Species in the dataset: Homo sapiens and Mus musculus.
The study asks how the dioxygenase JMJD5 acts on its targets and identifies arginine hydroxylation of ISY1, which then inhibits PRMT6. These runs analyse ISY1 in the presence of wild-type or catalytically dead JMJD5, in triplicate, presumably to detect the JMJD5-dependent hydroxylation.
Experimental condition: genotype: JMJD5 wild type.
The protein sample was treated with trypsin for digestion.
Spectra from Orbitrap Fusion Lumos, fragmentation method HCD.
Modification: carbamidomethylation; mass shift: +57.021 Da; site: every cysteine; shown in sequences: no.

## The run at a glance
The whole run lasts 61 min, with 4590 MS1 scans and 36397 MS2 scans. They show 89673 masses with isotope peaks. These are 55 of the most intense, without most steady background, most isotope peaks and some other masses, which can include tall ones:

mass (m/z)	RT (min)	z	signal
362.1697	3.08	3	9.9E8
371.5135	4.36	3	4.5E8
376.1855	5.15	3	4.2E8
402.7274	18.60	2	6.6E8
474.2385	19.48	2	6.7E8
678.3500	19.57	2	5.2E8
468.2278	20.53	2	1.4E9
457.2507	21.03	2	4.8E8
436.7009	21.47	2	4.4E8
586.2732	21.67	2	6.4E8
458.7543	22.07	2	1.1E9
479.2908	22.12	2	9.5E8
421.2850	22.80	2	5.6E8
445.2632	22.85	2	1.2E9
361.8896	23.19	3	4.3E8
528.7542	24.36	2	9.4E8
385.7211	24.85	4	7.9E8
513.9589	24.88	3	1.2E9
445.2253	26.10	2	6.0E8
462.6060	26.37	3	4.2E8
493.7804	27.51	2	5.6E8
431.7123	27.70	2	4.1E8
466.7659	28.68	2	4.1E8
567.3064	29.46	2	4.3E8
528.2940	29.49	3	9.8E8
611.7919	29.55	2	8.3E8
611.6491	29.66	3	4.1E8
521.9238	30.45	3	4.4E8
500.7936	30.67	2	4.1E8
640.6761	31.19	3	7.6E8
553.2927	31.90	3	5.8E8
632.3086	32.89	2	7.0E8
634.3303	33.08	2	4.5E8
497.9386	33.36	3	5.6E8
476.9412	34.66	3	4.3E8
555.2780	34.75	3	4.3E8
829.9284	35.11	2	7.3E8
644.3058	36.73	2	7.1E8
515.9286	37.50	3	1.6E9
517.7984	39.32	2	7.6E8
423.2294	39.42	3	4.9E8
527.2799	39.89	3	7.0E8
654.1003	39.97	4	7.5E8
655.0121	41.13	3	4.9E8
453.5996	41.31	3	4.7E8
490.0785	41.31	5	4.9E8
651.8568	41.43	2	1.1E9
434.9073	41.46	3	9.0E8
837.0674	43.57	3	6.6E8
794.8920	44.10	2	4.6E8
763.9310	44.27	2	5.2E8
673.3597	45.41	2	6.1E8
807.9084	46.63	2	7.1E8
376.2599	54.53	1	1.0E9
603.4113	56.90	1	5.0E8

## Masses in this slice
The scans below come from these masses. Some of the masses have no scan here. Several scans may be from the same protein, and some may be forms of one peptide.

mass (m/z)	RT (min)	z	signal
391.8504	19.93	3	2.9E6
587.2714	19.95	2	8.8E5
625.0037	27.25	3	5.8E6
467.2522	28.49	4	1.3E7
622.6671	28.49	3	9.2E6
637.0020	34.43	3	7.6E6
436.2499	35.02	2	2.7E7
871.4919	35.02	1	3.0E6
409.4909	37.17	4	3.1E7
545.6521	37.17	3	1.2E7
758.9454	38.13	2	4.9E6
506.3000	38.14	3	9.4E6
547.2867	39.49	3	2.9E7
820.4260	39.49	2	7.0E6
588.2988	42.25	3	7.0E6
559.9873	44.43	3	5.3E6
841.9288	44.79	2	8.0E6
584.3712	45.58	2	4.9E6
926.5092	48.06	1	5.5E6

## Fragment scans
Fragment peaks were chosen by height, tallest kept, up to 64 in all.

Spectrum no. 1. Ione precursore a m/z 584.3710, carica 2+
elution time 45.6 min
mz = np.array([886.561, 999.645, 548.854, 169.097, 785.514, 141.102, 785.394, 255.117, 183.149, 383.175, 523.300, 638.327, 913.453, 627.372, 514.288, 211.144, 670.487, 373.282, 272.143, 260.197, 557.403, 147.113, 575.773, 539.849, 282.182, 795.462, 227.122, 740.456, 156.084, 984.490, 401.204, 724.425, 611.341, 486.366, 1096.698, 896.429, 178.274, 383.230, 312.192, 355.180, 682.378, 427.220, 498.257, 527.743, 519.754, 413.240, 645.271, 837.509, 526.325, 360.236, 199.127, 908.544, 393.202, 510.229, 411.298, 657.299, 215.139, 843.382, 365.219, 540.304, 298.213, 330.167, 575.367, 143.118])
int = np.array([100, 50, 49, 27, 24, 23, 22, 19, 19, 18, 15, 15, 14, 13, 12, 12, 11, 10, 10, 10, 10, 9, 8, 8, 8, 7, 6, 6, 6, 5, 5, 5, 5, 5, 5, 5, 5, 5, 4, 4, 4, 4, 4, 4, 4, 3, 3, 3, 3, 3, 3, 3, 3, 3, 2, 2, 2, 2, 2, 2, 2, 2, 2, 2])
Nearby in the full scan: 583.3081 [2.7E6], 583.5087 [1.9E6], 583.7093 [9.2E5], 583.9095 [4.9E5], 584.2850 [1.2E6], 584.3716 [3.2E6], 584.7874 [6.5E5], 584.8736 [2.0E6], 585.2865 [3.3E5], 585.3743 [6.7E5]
Possible sequences:
  APITDIAIIIK (0.99)
Identified fragments: 147.113 [y1], 260.197 [y2], 373.282 [y3], 486.366 [y4], 557.403 [y5], 670.487 [y6], 785.514 [y7], 886.561 [y8], 999.645 [y9], 1096.698 [y10], 548.854 [y10^2], 169.097 [b2], 282.182 [b3], 383.230 [b4], 498.257 [b5], 611.341 [b6], 682.378 [b7], 795.462 [b8], 908.544 [b9], 539.849 [y10-18^2], 365.219 [b4-18], 141.102 [a2], 575.367 [precursor-18^2], 183.149 [internal PI-28], 211.144 [internal PI], 215.139 [internal IT], 298.213 [internal IAI], 312.192 [internal PIT], 330.167 [internal ITD], 401.204 [internal TDIA], 411.298 [internal IAII], 413.240 [internal DIAI], 427.220 [internal PITD], 540.304 [internal PITDI]

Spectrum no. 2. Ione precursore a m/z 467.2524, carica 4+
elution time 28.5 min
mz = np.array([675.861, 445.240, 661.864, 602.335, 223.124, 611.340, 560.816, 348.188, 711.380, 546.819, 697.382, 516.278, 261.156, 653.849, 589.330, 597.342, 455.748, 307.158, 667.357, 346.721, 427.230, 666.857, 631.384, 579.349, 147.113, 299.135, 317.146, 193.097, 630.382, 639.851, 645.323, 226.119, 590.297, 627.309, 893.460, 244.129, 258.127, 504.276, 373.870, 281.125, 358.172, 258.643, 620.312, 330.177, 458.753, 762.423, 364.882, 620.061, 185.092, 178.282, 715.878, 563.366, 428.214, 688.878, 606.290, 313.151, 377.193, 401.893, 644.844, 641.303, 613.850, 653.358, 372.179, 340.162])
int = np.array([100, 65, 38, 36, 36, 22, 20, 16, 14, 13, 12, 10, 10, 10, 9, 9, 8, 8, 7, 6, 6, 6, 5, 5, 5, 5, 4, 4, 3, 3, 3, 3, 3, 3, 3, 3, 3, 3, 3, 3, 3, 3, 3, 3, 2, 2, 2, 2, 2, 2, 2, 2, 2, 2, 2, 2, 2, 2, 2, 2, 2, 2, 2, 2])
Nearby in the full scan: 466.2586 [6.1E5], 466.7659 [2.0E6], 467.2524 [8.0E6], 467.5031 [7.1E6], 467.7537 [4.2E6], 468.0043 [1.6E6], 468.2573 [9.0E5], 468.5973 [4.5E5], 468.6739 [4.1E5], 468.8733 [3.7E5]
Possible sequences:
  GYRTYLRPITEAPSNK (0.99)
Identified fragments: 147.113 [y1], 261.156 [y2], 348.188 [y3], 445.240 [y4], 223.124 [y4^2], 516.278 [y5], 258.643 [y5^2], 645.323 [y6], 377.193 [b3], 641.303 [b5], 455.748 [b7^2], 504.276 [b8^2], 560.816 [b9^2], 611.340 [b10^2], 675.861 [b11^2], 711.380 [b12^2], 244.129 [y2-17], 330.177 [y3-18], 427.230 [y4-18], 428.214 [y4-17], 627.309 [y6-18], 893.460 [b7-17], 602.335 [b10-18^2], 666.857 [b11-18^2], 193.097 [a2], 185.092 [internal PS], 281.125 [internal PSN-18], 299.135 [internal PSN], 667.357 [b11-18^2 isotope]

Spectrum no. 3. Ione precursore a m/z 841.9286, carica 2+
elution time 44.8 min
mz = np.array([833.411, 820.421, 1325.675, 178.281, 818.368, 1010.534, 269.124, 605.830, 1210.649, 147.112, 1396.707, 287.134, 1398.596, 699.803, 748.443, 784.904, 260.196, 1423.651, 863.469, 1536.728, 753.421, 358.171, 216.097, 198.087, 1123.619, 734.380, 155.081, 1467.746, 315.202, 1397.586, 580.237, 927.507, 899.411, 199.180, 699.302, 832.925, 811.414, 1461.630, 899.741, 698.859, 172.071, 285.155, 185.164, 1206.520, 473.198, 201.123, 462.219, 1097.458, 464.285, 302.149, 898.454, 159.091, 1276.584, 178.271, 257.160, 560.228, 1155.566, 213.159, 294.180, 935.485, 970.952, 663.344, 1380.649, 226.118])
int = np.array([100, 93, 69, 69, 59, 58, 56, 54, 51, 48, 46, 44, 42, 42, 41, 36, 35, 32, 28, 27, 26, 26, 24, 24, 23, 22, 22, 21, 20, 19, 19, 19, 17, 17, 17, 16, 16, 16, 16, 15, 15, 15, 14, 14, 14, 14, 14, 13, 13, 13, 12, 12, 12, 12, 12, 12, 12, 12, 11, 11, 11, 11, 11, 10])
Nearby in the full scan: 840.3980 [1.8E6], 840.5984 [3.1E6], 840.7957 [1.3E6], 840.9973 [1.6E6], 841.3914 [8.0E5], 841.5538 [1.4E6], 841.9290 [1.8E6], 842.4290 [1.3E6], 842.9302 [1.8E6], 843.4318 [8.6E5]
Possible sequences:
  (carb)-ATAADSLFDRQGFLK (0.85)
  anything else (0.15)
Identified fragments: 147.112 [y1], 260.196 [y2], 464.285 [y4], 748.443 [y6], 863.469 [y7], 1010.534 [y8], 1123.619 [y9], 1210.649 [y10], 605.830 [y10^2], 1325.675 [y11], 663.344 [y11^2], 1396.707 [y12], 698.859 [y12^2], 1467.746 [y13], 734.380 [y13^2], 784.904 [y14^2], 216.097 [b2], 287.134 [b3], 358.171 [b4], 473.198 [b5], 560.228 [b6], 1276.584 [b12], 1423.651 [b13], 1536.728 [b14], 198.087 [b2-18], 269.124 [b3-18], 832.925 [precursor-18^2], 833.411 [precursor-17^2], 201.123 [internal SL]

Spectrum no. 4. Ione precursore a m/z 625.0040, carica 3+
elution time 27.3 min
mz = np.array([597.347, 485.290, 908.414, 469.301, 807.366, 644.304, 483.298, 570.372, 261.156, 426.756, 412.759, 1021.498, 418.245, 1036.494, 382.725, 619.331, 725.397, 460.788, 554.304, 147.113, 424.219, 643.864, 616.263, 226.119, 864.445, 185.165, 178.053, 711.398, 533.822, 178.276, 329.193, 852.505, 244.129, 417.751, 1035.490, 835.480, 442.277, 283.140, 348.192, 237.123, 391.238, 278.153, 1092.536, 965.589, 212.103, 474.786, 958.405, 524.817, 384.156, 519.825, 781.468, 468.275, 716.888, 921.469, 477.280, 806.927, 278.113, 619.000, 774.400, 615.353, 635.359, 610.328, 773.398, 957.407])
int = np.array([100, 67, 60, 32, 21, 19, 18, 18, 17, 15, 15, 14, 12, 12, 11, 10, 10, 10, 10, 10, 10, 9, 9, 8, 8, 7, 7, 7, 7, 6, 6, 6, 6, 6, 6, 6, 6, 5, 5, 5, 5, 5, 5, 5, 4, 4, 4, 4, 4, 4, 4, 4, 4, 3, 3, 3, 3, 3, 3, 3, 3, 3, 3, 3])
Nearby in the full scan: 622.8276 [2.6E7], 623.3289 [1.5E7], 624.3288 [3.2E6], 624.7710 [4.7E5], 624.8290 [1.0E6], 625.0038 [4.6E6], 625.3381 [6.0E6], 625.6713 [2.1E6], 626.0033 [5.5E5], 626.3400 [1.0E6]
Possible sequences:
  TARIKPNAITYGYYNK (0.99)
Identified fragments: 147.113 [y1], 261.156 [y2], 424.219 [y3], 644.304 [y5], 807.366 [y6], 908.414 [y7], 1021.498 [y8], 1092.536 [y9], 329.193 [b3], 442.277 [b4], 570.372 [b5], 781.468 [b7], 391.238 [b7^2], 852.505 [b8], 426.756 [b8^2], 965.589 [b9], 483.298 [b9^2], 533.822 [b10^2], 615.353 [b11^2], 643.864 [b12^2], 725.397 [b13^2], 806.927 [b14^2], 244.129 [y2-17], 382.725 [b7-17^2], 835.480 [b8-17], 417.751 [b8-18^2], 418.245 [b8-17^2], 474.786 [b9-17^2], 524.817 [b10-18^2], 716.888 [b13-17^2], 619.000 [precursor-18^3], 619.331 [precursor-17^3], 212.103 [internal PN], 278.113 [internal YN], 283.140 [internal PNA], 384.156 [internal YGY]

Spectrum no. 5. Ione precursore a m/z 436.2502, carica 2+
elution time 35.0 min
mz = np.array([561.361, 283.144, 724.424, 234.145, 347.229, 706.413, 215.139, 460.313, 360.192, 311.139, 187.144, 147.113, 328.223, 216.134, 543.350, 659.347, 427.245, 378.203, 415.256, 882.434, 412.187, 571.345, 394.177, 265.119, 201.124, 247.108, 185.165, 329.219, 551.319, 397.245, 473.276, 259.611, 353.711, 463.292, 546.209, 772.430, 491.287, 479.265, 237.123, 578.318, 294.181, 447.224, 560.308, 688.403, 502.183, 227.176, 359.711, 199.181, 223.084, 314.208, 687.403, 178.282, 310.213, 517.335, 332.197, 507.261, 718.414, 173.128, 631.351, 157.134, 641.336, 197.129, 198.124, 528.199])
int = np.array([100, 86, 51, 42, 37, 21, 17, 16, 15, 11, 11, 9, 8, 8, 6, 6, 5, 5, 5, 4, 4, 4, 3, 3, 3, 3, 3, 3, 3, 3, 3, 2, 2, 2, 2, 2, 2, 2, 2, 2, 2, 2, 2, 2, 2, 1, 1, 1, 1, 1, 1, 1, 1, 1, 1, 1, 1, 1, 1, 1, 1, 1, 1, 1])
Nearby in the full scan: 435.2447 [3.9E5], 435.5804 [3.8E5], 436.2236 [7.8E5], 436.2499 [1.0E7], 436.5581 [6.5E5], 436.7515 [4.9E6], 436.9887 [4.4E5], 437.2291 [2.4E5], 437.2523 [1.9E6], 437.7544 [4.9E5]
Possible sequences:
  FYTLLSK (0.99)
Identified fragments: 147.113 [y1], 234.145 [y2], 347.229 [y3], 460.313 [y4], 561.361 [y5], 724.424 [y6], 311.139 [b2], 412.187 [b3], 216.134 [y2-18], 329.219 [y3-18], 543.350 [y5-18], 706.413 [y6-18], 353.711 [y6-18^2], 394.177 [b3-18], 507.261 [b4-18], 283.144 [a2], 427.245 [precursor-18^2], 173.128 [internal LS-28], 187.144 [internal TL-28], 197.129 [internal TL-18], 199.181 [internal LL-28], 201.124 [internal LS], 215.139 [internal TL], 227.176 [internal LL], 237.123 [internal YT-28], 247.108 [internal YT-18], 265.119 [internal YT], 310.213 [internal TLL-18], 314.208 [internal LLS], 328.223 [internal TLL], 360.192 [internal YTL-18], 378.203 [internal YTL], 415.256 [internal TLLS], 491.287 [internal YTLL]

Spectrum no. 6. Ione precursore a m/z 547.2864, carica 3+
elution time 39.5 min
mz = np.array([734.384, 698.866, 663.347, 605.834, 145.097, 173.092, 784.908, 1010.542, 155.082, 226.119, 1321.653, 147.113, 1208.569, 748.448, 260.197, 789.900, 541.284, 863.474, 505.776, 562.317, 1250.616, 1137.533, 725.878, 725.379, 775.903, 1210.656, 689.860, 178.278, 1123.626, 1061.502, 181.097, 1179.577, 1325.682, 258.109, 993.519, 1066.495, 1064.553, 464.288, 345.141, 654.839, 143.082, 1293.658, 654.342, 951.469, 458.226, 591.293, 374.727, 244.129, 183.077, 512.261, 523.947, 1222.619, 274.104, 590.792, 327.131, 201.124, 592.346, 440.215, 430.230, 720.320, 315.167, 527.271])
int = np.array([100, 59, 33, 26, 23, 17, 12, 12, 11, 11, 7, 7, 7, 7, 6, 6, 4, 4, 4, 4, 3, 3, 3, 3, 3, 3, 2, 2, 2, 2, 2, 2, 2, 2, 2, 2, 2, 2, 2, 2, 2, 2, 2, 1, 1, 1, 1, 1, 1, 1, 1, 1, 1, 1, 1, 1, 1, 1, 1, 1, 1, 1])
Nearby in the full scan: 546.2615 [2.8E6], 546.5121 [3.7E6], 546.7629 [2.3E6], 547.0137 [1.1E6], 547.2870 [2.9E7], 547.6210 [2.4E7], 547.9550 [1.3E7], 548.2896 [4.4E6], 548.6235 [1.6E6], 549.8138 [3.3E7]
Relative to scan 3, this peptide measures about 43.01 Da lighter. Recurring here: scan 3's y9, y10, y10^2, y11, y11^2, y12^2, y13^2 and y14^2. Shifted by that mass: scan 3's b2 to 173.092, b3 to 244.129, b4 to 315.167.
Possible sequences:
  ATAADSLFDRQGFLK (0.99)
Identified fragments: 147.113 [y1], 260.197 [y2], 464.288 [y4], 592.346 [y5], 748.448 [y6], 374.727 [y6^2], 863.474 [y7], 1010.542 [y8], 505.776 [y8^2], 1123.626 [y9], 562.317 [y9^2], 1210.656 [y10], 605.834 [y10^2], 1325.682 [y11], 663.347 [y11^2], 698.866 [y12^2], 734.384 [y13^2], 784.908 [y14^2], 173.092 [b2], 244.129 [b3], 315.167 [b4], 993.519 [y8-17], 654.342 [y11-18^2], 654.839 [y11-17^2], 689.860 [y12-18^2], 725.379 [y13-18^2], 775.903 [y14-18^2], 155.082 [b2-18], 226.119 [b3-18], 145.097 [a2], 541.284 [precursor-18^3], 143.082 [internal AA], 201.124 [internal SL], 258.109 [internal AAD], 274.104 [internal ADS], 345.141 [internal AADS], 725.878 [y13-18^2 isotope]

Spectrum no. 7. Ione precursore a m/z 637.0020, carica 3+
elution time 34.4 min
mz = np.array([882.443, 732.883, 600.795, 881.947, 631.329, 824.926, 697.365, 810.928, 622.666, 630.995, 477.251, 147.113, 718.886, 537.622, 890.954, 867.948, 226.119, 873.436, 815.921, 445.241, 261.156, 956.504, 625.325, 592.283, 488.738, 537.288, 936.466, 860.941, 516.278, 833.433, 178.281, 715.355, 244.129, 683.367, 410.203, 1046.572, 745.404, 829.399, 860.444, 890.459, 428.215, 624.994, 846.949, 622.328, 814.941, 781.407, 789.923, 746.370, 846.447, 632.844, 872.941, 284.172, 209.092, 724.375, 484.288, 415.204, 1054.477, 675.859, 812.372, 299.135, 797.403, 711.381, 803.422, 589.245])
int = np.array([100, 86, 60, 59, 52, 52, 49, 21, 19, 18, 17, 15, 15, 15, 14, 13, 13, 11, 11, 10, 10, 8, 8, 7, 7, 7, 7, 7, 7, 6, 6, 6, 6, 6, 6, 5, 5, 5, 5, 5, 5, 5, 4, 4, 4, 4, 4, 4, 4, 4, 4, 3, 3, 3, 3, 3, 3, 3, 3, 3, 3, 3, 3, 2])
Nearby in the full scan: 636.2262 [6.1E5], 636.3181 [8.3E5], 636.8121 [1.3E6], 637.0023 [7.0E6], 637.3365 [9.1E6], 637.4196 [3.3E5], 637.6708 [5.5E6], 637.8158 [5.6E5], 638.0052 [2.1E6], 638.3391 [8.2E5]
Against scan 2, this peptide measures about 43.00 Da heavier. Recurring here: that scan's y1, y2, y4 and y5. Shifted by that mass, divided by the ion's charge: that scan's b7^2 to 477.251, b10^2 to 632.844, b11^2 to 697.365, b12^2 to 732.883.
Possible sequences:
  (carb)-GYRTYLRPITEAPSNK (0.70)
  anything else (0.30)
Identified fragments: 147.113 [y1], 261.156 [y2], 445.241 [y4], 516.278 [y5], 746.370 [y7], 956.504 [y9], 745.404 [y13^2], 477.251 [b7^2], 632.844 [b10^2], 697.365 [b11^2], 732.883 [b12^2], 781.407 [b13^2], 824.926 [b14^2], 881.947 [b15^2], 244.129 [y2-17], 428.215 [y4-17], 814.941 [y14-17^2], 936.466 [b7-17], 724.375 [b12-17^2], 815.921 [b14-18^2], 872.941 [b15-18^2], 873.436 [b15-17^2], 630.995 [precursor-18^3], 631.329 [precursor-17^3], 299.135 [internal PSN], 882.443 [b15^2 isotope]

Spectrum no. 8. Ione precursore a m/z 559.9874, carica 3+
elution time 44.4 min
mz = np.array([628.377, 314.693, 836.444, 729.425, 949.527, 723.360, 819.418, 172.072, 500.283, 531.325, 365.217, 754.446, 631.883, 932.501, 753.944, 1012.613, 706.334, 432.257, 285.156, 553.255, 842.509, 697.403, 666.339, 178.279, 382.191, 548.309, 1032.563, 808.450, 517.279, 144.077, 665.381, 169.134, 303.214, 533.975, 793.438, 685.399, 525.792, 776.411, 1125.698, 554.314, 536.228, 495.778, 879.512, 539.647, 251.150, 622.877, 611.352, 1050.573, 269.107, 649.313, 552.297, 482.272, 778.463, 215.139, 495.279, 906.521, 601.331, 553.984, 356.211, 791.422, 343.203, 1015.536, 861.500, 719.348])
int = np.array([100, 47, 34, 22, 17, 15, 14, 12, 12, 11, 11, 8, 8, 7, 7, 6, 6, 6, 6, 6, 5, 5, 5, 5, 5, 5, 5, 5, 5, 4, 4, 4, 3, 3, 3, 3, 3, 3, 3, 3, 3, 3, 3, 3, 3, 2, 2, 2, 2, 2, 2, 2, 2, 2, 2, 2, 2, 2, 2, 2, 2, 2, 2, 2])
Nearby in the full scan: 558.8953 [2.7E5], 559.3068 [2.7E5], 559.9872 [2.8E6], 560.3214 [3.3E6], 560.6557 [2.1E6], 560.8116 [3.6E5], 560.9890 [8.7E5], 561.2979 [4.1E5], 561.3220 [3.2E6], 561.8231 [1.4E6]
Possible sequences:
  (carb)-QLMHLGLLTPVERK (0.90)
Identified fragments: 303.214 [y2], 432.257 [y3], 531.325 [y4], 628.377 [y5], 314.693 [y5^2], 729.425 [y6], 365.217 [y6^2], 842.509 [y7], 1012.613 [y9], 1125.698 [y10], 631.883 [y11^2], 697.403 [y12^2], 753.944 [y13^2], 172.072 [b1], 285.156 [b2], 553.255 [b4], 666.339 [b5], 723.360 [b6], 836.444 [b7], 949.527 [b8], 1050.573 [b9], 525.792 [b9^2], 611.352 [y5-17], 356.211 [y6-18^2], 622.877 [y11-18^2], 536.228 [b4-17], 649.313 [b5-17], 706.334 [b6-17], 819.418 [b7-17], 932.501 [b8-17], 1032.563 [b9-18], 517.279 [b9-17^2], 144.077 [a1], 808.450 [a7], 553.984 [precursor-18^3], 554.314 [precursor-17^3], 215.139 [internal LT], 251.150 [internal HL], 269.107 [internal MH], 382.191 [internal LMH], 482.272 [internal PVER], 754.446 [y13^2 isotope]

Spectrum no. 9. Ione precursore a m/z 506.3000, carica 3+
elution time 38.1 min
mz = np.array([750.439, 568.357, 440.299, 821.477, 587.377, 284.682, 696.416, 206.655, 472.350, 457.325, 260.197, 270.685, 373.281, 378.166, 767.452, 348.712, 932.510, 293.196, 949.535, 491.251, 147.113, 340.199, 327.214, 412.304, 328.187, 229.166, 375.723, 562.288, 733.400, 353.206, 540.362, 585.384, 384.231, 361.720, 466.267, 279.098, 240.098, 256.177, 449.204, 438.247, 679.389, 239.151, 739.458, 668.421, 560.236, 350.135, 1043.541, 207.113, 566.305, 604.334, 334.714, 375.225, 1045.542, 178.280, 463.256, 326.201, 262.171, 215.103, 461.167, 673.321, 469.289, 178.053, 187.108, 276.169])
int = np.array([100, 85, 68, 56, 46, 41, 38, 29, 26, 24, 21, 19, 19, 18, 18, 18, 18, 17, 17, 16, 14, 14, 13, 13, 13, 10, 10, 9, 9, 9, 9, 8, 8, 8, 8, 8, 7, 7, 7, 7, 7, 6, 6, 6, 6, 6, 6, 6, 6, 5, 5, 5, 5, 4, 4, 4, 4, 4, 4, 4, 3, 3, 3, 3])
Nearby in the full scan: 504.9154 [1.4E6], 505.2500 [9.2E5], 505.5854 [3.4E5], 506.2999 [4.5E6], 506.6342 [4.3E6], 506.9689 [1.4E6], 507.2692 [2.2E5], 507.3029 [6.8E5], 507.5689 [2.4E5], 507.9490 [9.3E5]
Possible sequences:
  VRALQQAYDVLIK (0.99)
Identified fragments: 147.113 [y1], 260.197 [y2], 373.281 [y3], 472.350 [y4], 587.377 [y5], 750.439 [y6], 375.723 [y6^2], 821.477 [y7], 949.535 [y8], 256.177 [b2], 327.214 [b3], 440.299 [b4], 568.357 [b5], 284.682 [b5^2], 696.416 [b6], 348.712 [b6^2], 767.452 [b7], 384.231 [b7^2], 1045.542 [b9], 932.510 [y8-17], 466.267 [y8-18^2], 239.151 [b2-17], 276.169 [b5-17^2], 679.389 [b6-17], 340.199 [b6-17^2], 375.225 [b7-18^2], 412.304 [a4], 540.362 [a5], 668.421 [a6], 739.458 [a7], 187.108 [internal DV-28], 215.103 [internal DV], 279.098 [internal YD], 328.187 [internal DVL], 350.135 [internal AYD], 378.166 [internal YDV], 449.204 [internal AYDV], 469.289 [internal RALQ], 491.251 [internal YDVL]

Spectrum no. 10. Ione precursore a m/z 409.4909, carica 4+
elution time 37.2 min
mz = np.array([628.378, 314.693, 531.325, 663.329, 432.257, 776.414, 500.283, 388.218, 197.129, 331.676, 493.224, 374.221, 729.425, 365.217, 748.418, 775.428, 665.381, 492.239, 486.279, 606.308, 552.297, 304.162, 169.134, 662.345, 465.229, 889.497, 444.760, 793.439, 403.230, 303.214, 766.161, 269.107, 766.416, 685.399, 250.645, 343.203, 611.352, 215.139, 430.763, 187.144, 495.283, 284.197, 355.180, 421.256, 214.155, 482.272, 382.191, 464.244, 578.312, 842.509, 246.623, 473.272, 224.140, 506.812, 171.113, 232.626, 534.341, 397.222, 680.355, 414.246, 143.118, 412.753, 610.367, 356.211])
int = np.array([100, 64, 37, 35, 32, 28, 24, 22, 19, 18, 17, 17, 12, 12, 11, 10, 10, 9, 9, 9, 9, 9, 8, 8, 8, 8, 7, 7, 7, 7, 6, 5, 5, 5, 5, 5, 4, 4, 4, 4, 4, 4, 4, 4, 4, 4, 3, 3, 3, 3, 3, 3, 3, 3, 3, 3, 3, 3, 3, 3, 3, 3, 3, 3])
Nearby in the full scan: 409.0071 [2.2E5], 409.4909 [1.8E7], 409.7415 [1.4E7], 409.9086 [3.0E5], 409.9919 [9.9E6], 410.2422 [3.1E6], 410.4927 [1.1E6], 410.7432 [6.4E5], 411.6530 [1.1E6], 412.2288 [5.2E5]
Relative to scan 8, this peptide measures about 43.01 Da lighter. Recurring here: that scan's y2, y3, y4, y5, y5^2, y6, y6^2 and y7. Moved by the same mass: that scan's b6 to 680.355, b7 to 793.439.
Possible sequences:
  QLMHLGLLTPVERK (0.99)
Identified fragments: 303.214 [y2], 432.257 [y3], 531.325 [y4], 628.378 [y5], 314.693 [y5^2], 729.425 [y6], 365.217 [y6^2], 842.509 [y7], 506.812 [y9^2], 680.355 [b6], 793.439 [b7], 397.222 [b7^2], 414.246 [y3-18], 610.367 [y5-18], 611.352 [y5-17], 356.211 [y6-18^2], 412.753 [y7-18^2], 224.140 [b2-18], 355.180 [b3-18], 492.239 [b4-18], 493.224 [b4-17], 246.623 [b4-18^2], 606.308 [b5-17], 662.345 [b6-18], 663.329 [b6-17], 331.676 [b6-18^2], 775.428 [b7-18], 776.414 [b7-17], 388.218 [b7-18^2], 889.497 [b8-17], 444.760 [b8-18^2], 495.283 [b9-18^2], 214.155 [a2], 143.118 [internal LG-28], 169.134 [internal PV-28], 171.113 [internal LG], 187.144 [internal LT-28], 197.129 [internal PV], 215.139 [internal LT], 269.107 [internal MH], 284.197 [internal LGL], 382.191 [internal LMH], 421.256 [internal HLGL], 482.272 [internal PVER]

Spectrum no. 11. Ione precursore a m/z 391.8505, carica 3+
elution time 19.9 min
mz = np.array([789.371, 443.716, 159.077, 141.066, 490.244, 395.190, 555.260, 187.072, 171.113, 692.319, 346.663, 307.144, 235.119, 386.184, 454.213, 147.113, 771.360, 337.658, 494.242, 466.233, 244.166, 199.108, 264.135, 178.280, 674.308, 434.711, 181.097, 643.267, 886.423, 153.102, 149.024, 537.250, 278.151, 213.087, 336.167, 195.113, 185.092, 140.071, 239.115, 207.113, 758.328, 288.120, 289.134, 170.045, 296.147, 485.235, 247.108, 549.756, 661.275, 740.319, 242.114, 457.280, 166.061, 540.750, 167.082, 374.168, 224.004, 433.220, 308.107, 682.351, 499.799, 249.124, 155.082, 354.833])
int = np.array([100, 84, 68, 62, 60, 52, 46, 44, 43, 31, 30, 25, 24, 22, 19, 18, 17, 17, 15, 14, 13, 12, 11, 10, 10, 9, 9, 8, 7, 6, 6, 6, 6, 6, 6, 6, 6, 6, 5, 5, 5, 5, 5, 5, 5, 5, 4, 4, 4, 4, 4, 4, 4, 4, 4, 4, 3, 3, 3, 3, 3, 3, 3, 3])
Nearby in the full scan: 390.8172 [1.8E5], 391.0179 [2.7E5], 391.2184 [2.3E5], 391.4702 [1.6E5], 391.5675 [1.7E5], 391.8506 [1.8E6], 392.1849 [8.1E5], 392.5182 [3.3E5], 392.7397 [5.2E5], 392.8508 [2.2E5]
Possible sequences:
  GETPPHTFCK (0.99)
Identified fragments: 147.113 [y1], 307.144 [y2], 454.213 [y3], 555.260 [y4], 692.319 [y5], 346.663 [y5^2], 789.371 [y6], 395.190 [y6^2], 886.423 [y7], 443.716 [y7^2], 296.147 [y7^3], 494.242 [y8^2], 187.072 [b2], 288.120 [b3], 289.134 [y2-18], 537.250 [y4-18], 674.308 [y5-18], 337.658 [y5-18^2], 771.360 [y6-18], 386.184 [y6-18^2], 434.711 [y7-18^2], 485.235 [y8-18^2], 549.756 [y9-18^2], 159.077 [a2], 171.113 [internal TP-28], 181.097 [internal TP-18], 195.113 [internal PP], 199.108 [internal TP], 235.119 [internal PH], 239.115 [internal HT], 249.124 [internal TF], 308.107 [internal FC], 336.167 [internal PHT], 433.220 [internal TPPH], 643.267 [internal PHTFC], 740.319 [internal PPHTFC]

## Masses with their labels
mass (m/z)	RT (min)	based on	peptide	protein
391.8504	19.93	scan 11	GETPPHTFCK	DENND4C
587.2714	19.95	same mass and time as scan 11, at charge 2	GETPPHTFCK	DENND4C
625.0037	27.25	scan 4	TARIKPNAITYGYYNK	DENND4C
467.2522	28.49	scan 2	GYRTYLRPITEAPSNK	DENND4C
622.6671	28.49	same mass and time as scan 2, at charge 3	GYRTYLRPITEAPSNK	DENND4C
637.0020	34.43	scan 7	(carb)-GYRTYLRPITEAPSNK (uncertain)	DENND4C, if the peptide is right
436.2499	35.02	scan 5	FYTLLSK	DENND4C
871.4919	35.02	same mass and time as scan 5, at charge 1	FYTLLSK	DENND4C
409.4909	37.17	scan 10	QLMHLGLLTPVERK	DENND4C
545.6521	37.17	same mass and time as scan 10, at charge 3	QLMHLGLLTPVERK	DENND4C
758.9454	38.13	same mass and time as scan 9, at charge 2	VRALQQAYDVLIK	DENND4C
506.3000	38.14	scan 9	VRALQQAYDVLIK	DENND4C
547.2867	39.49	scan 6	ATAADSLFDRQGFLK	DENND4C
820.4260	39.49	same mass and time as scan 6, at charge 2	ATAADSLFDRQGFLK	DENND4C
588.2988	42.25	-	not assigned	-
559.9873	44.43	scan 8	(carb)-QLMHLGLLTPVERK	DENND4C
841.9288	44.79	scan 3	(carb)-ATAADSLFDRQGFLK	DENND4C
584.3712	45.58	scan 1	APITDIAIIIK	DENND4C
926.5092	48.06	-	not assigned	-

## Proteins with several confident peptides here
- Scans 1, 2, 3, 4, 5, 6, 8, 9, 10 and 11: 8 peptides of DENN domain-containing protein 4C (DENND4C, Q5VZ89). These scans cover residues 41-51, 168-177, 288-301, 576-606, 615-621, 797-809 and 848-863 of its 1909 residues. Scan 7 may belong here too.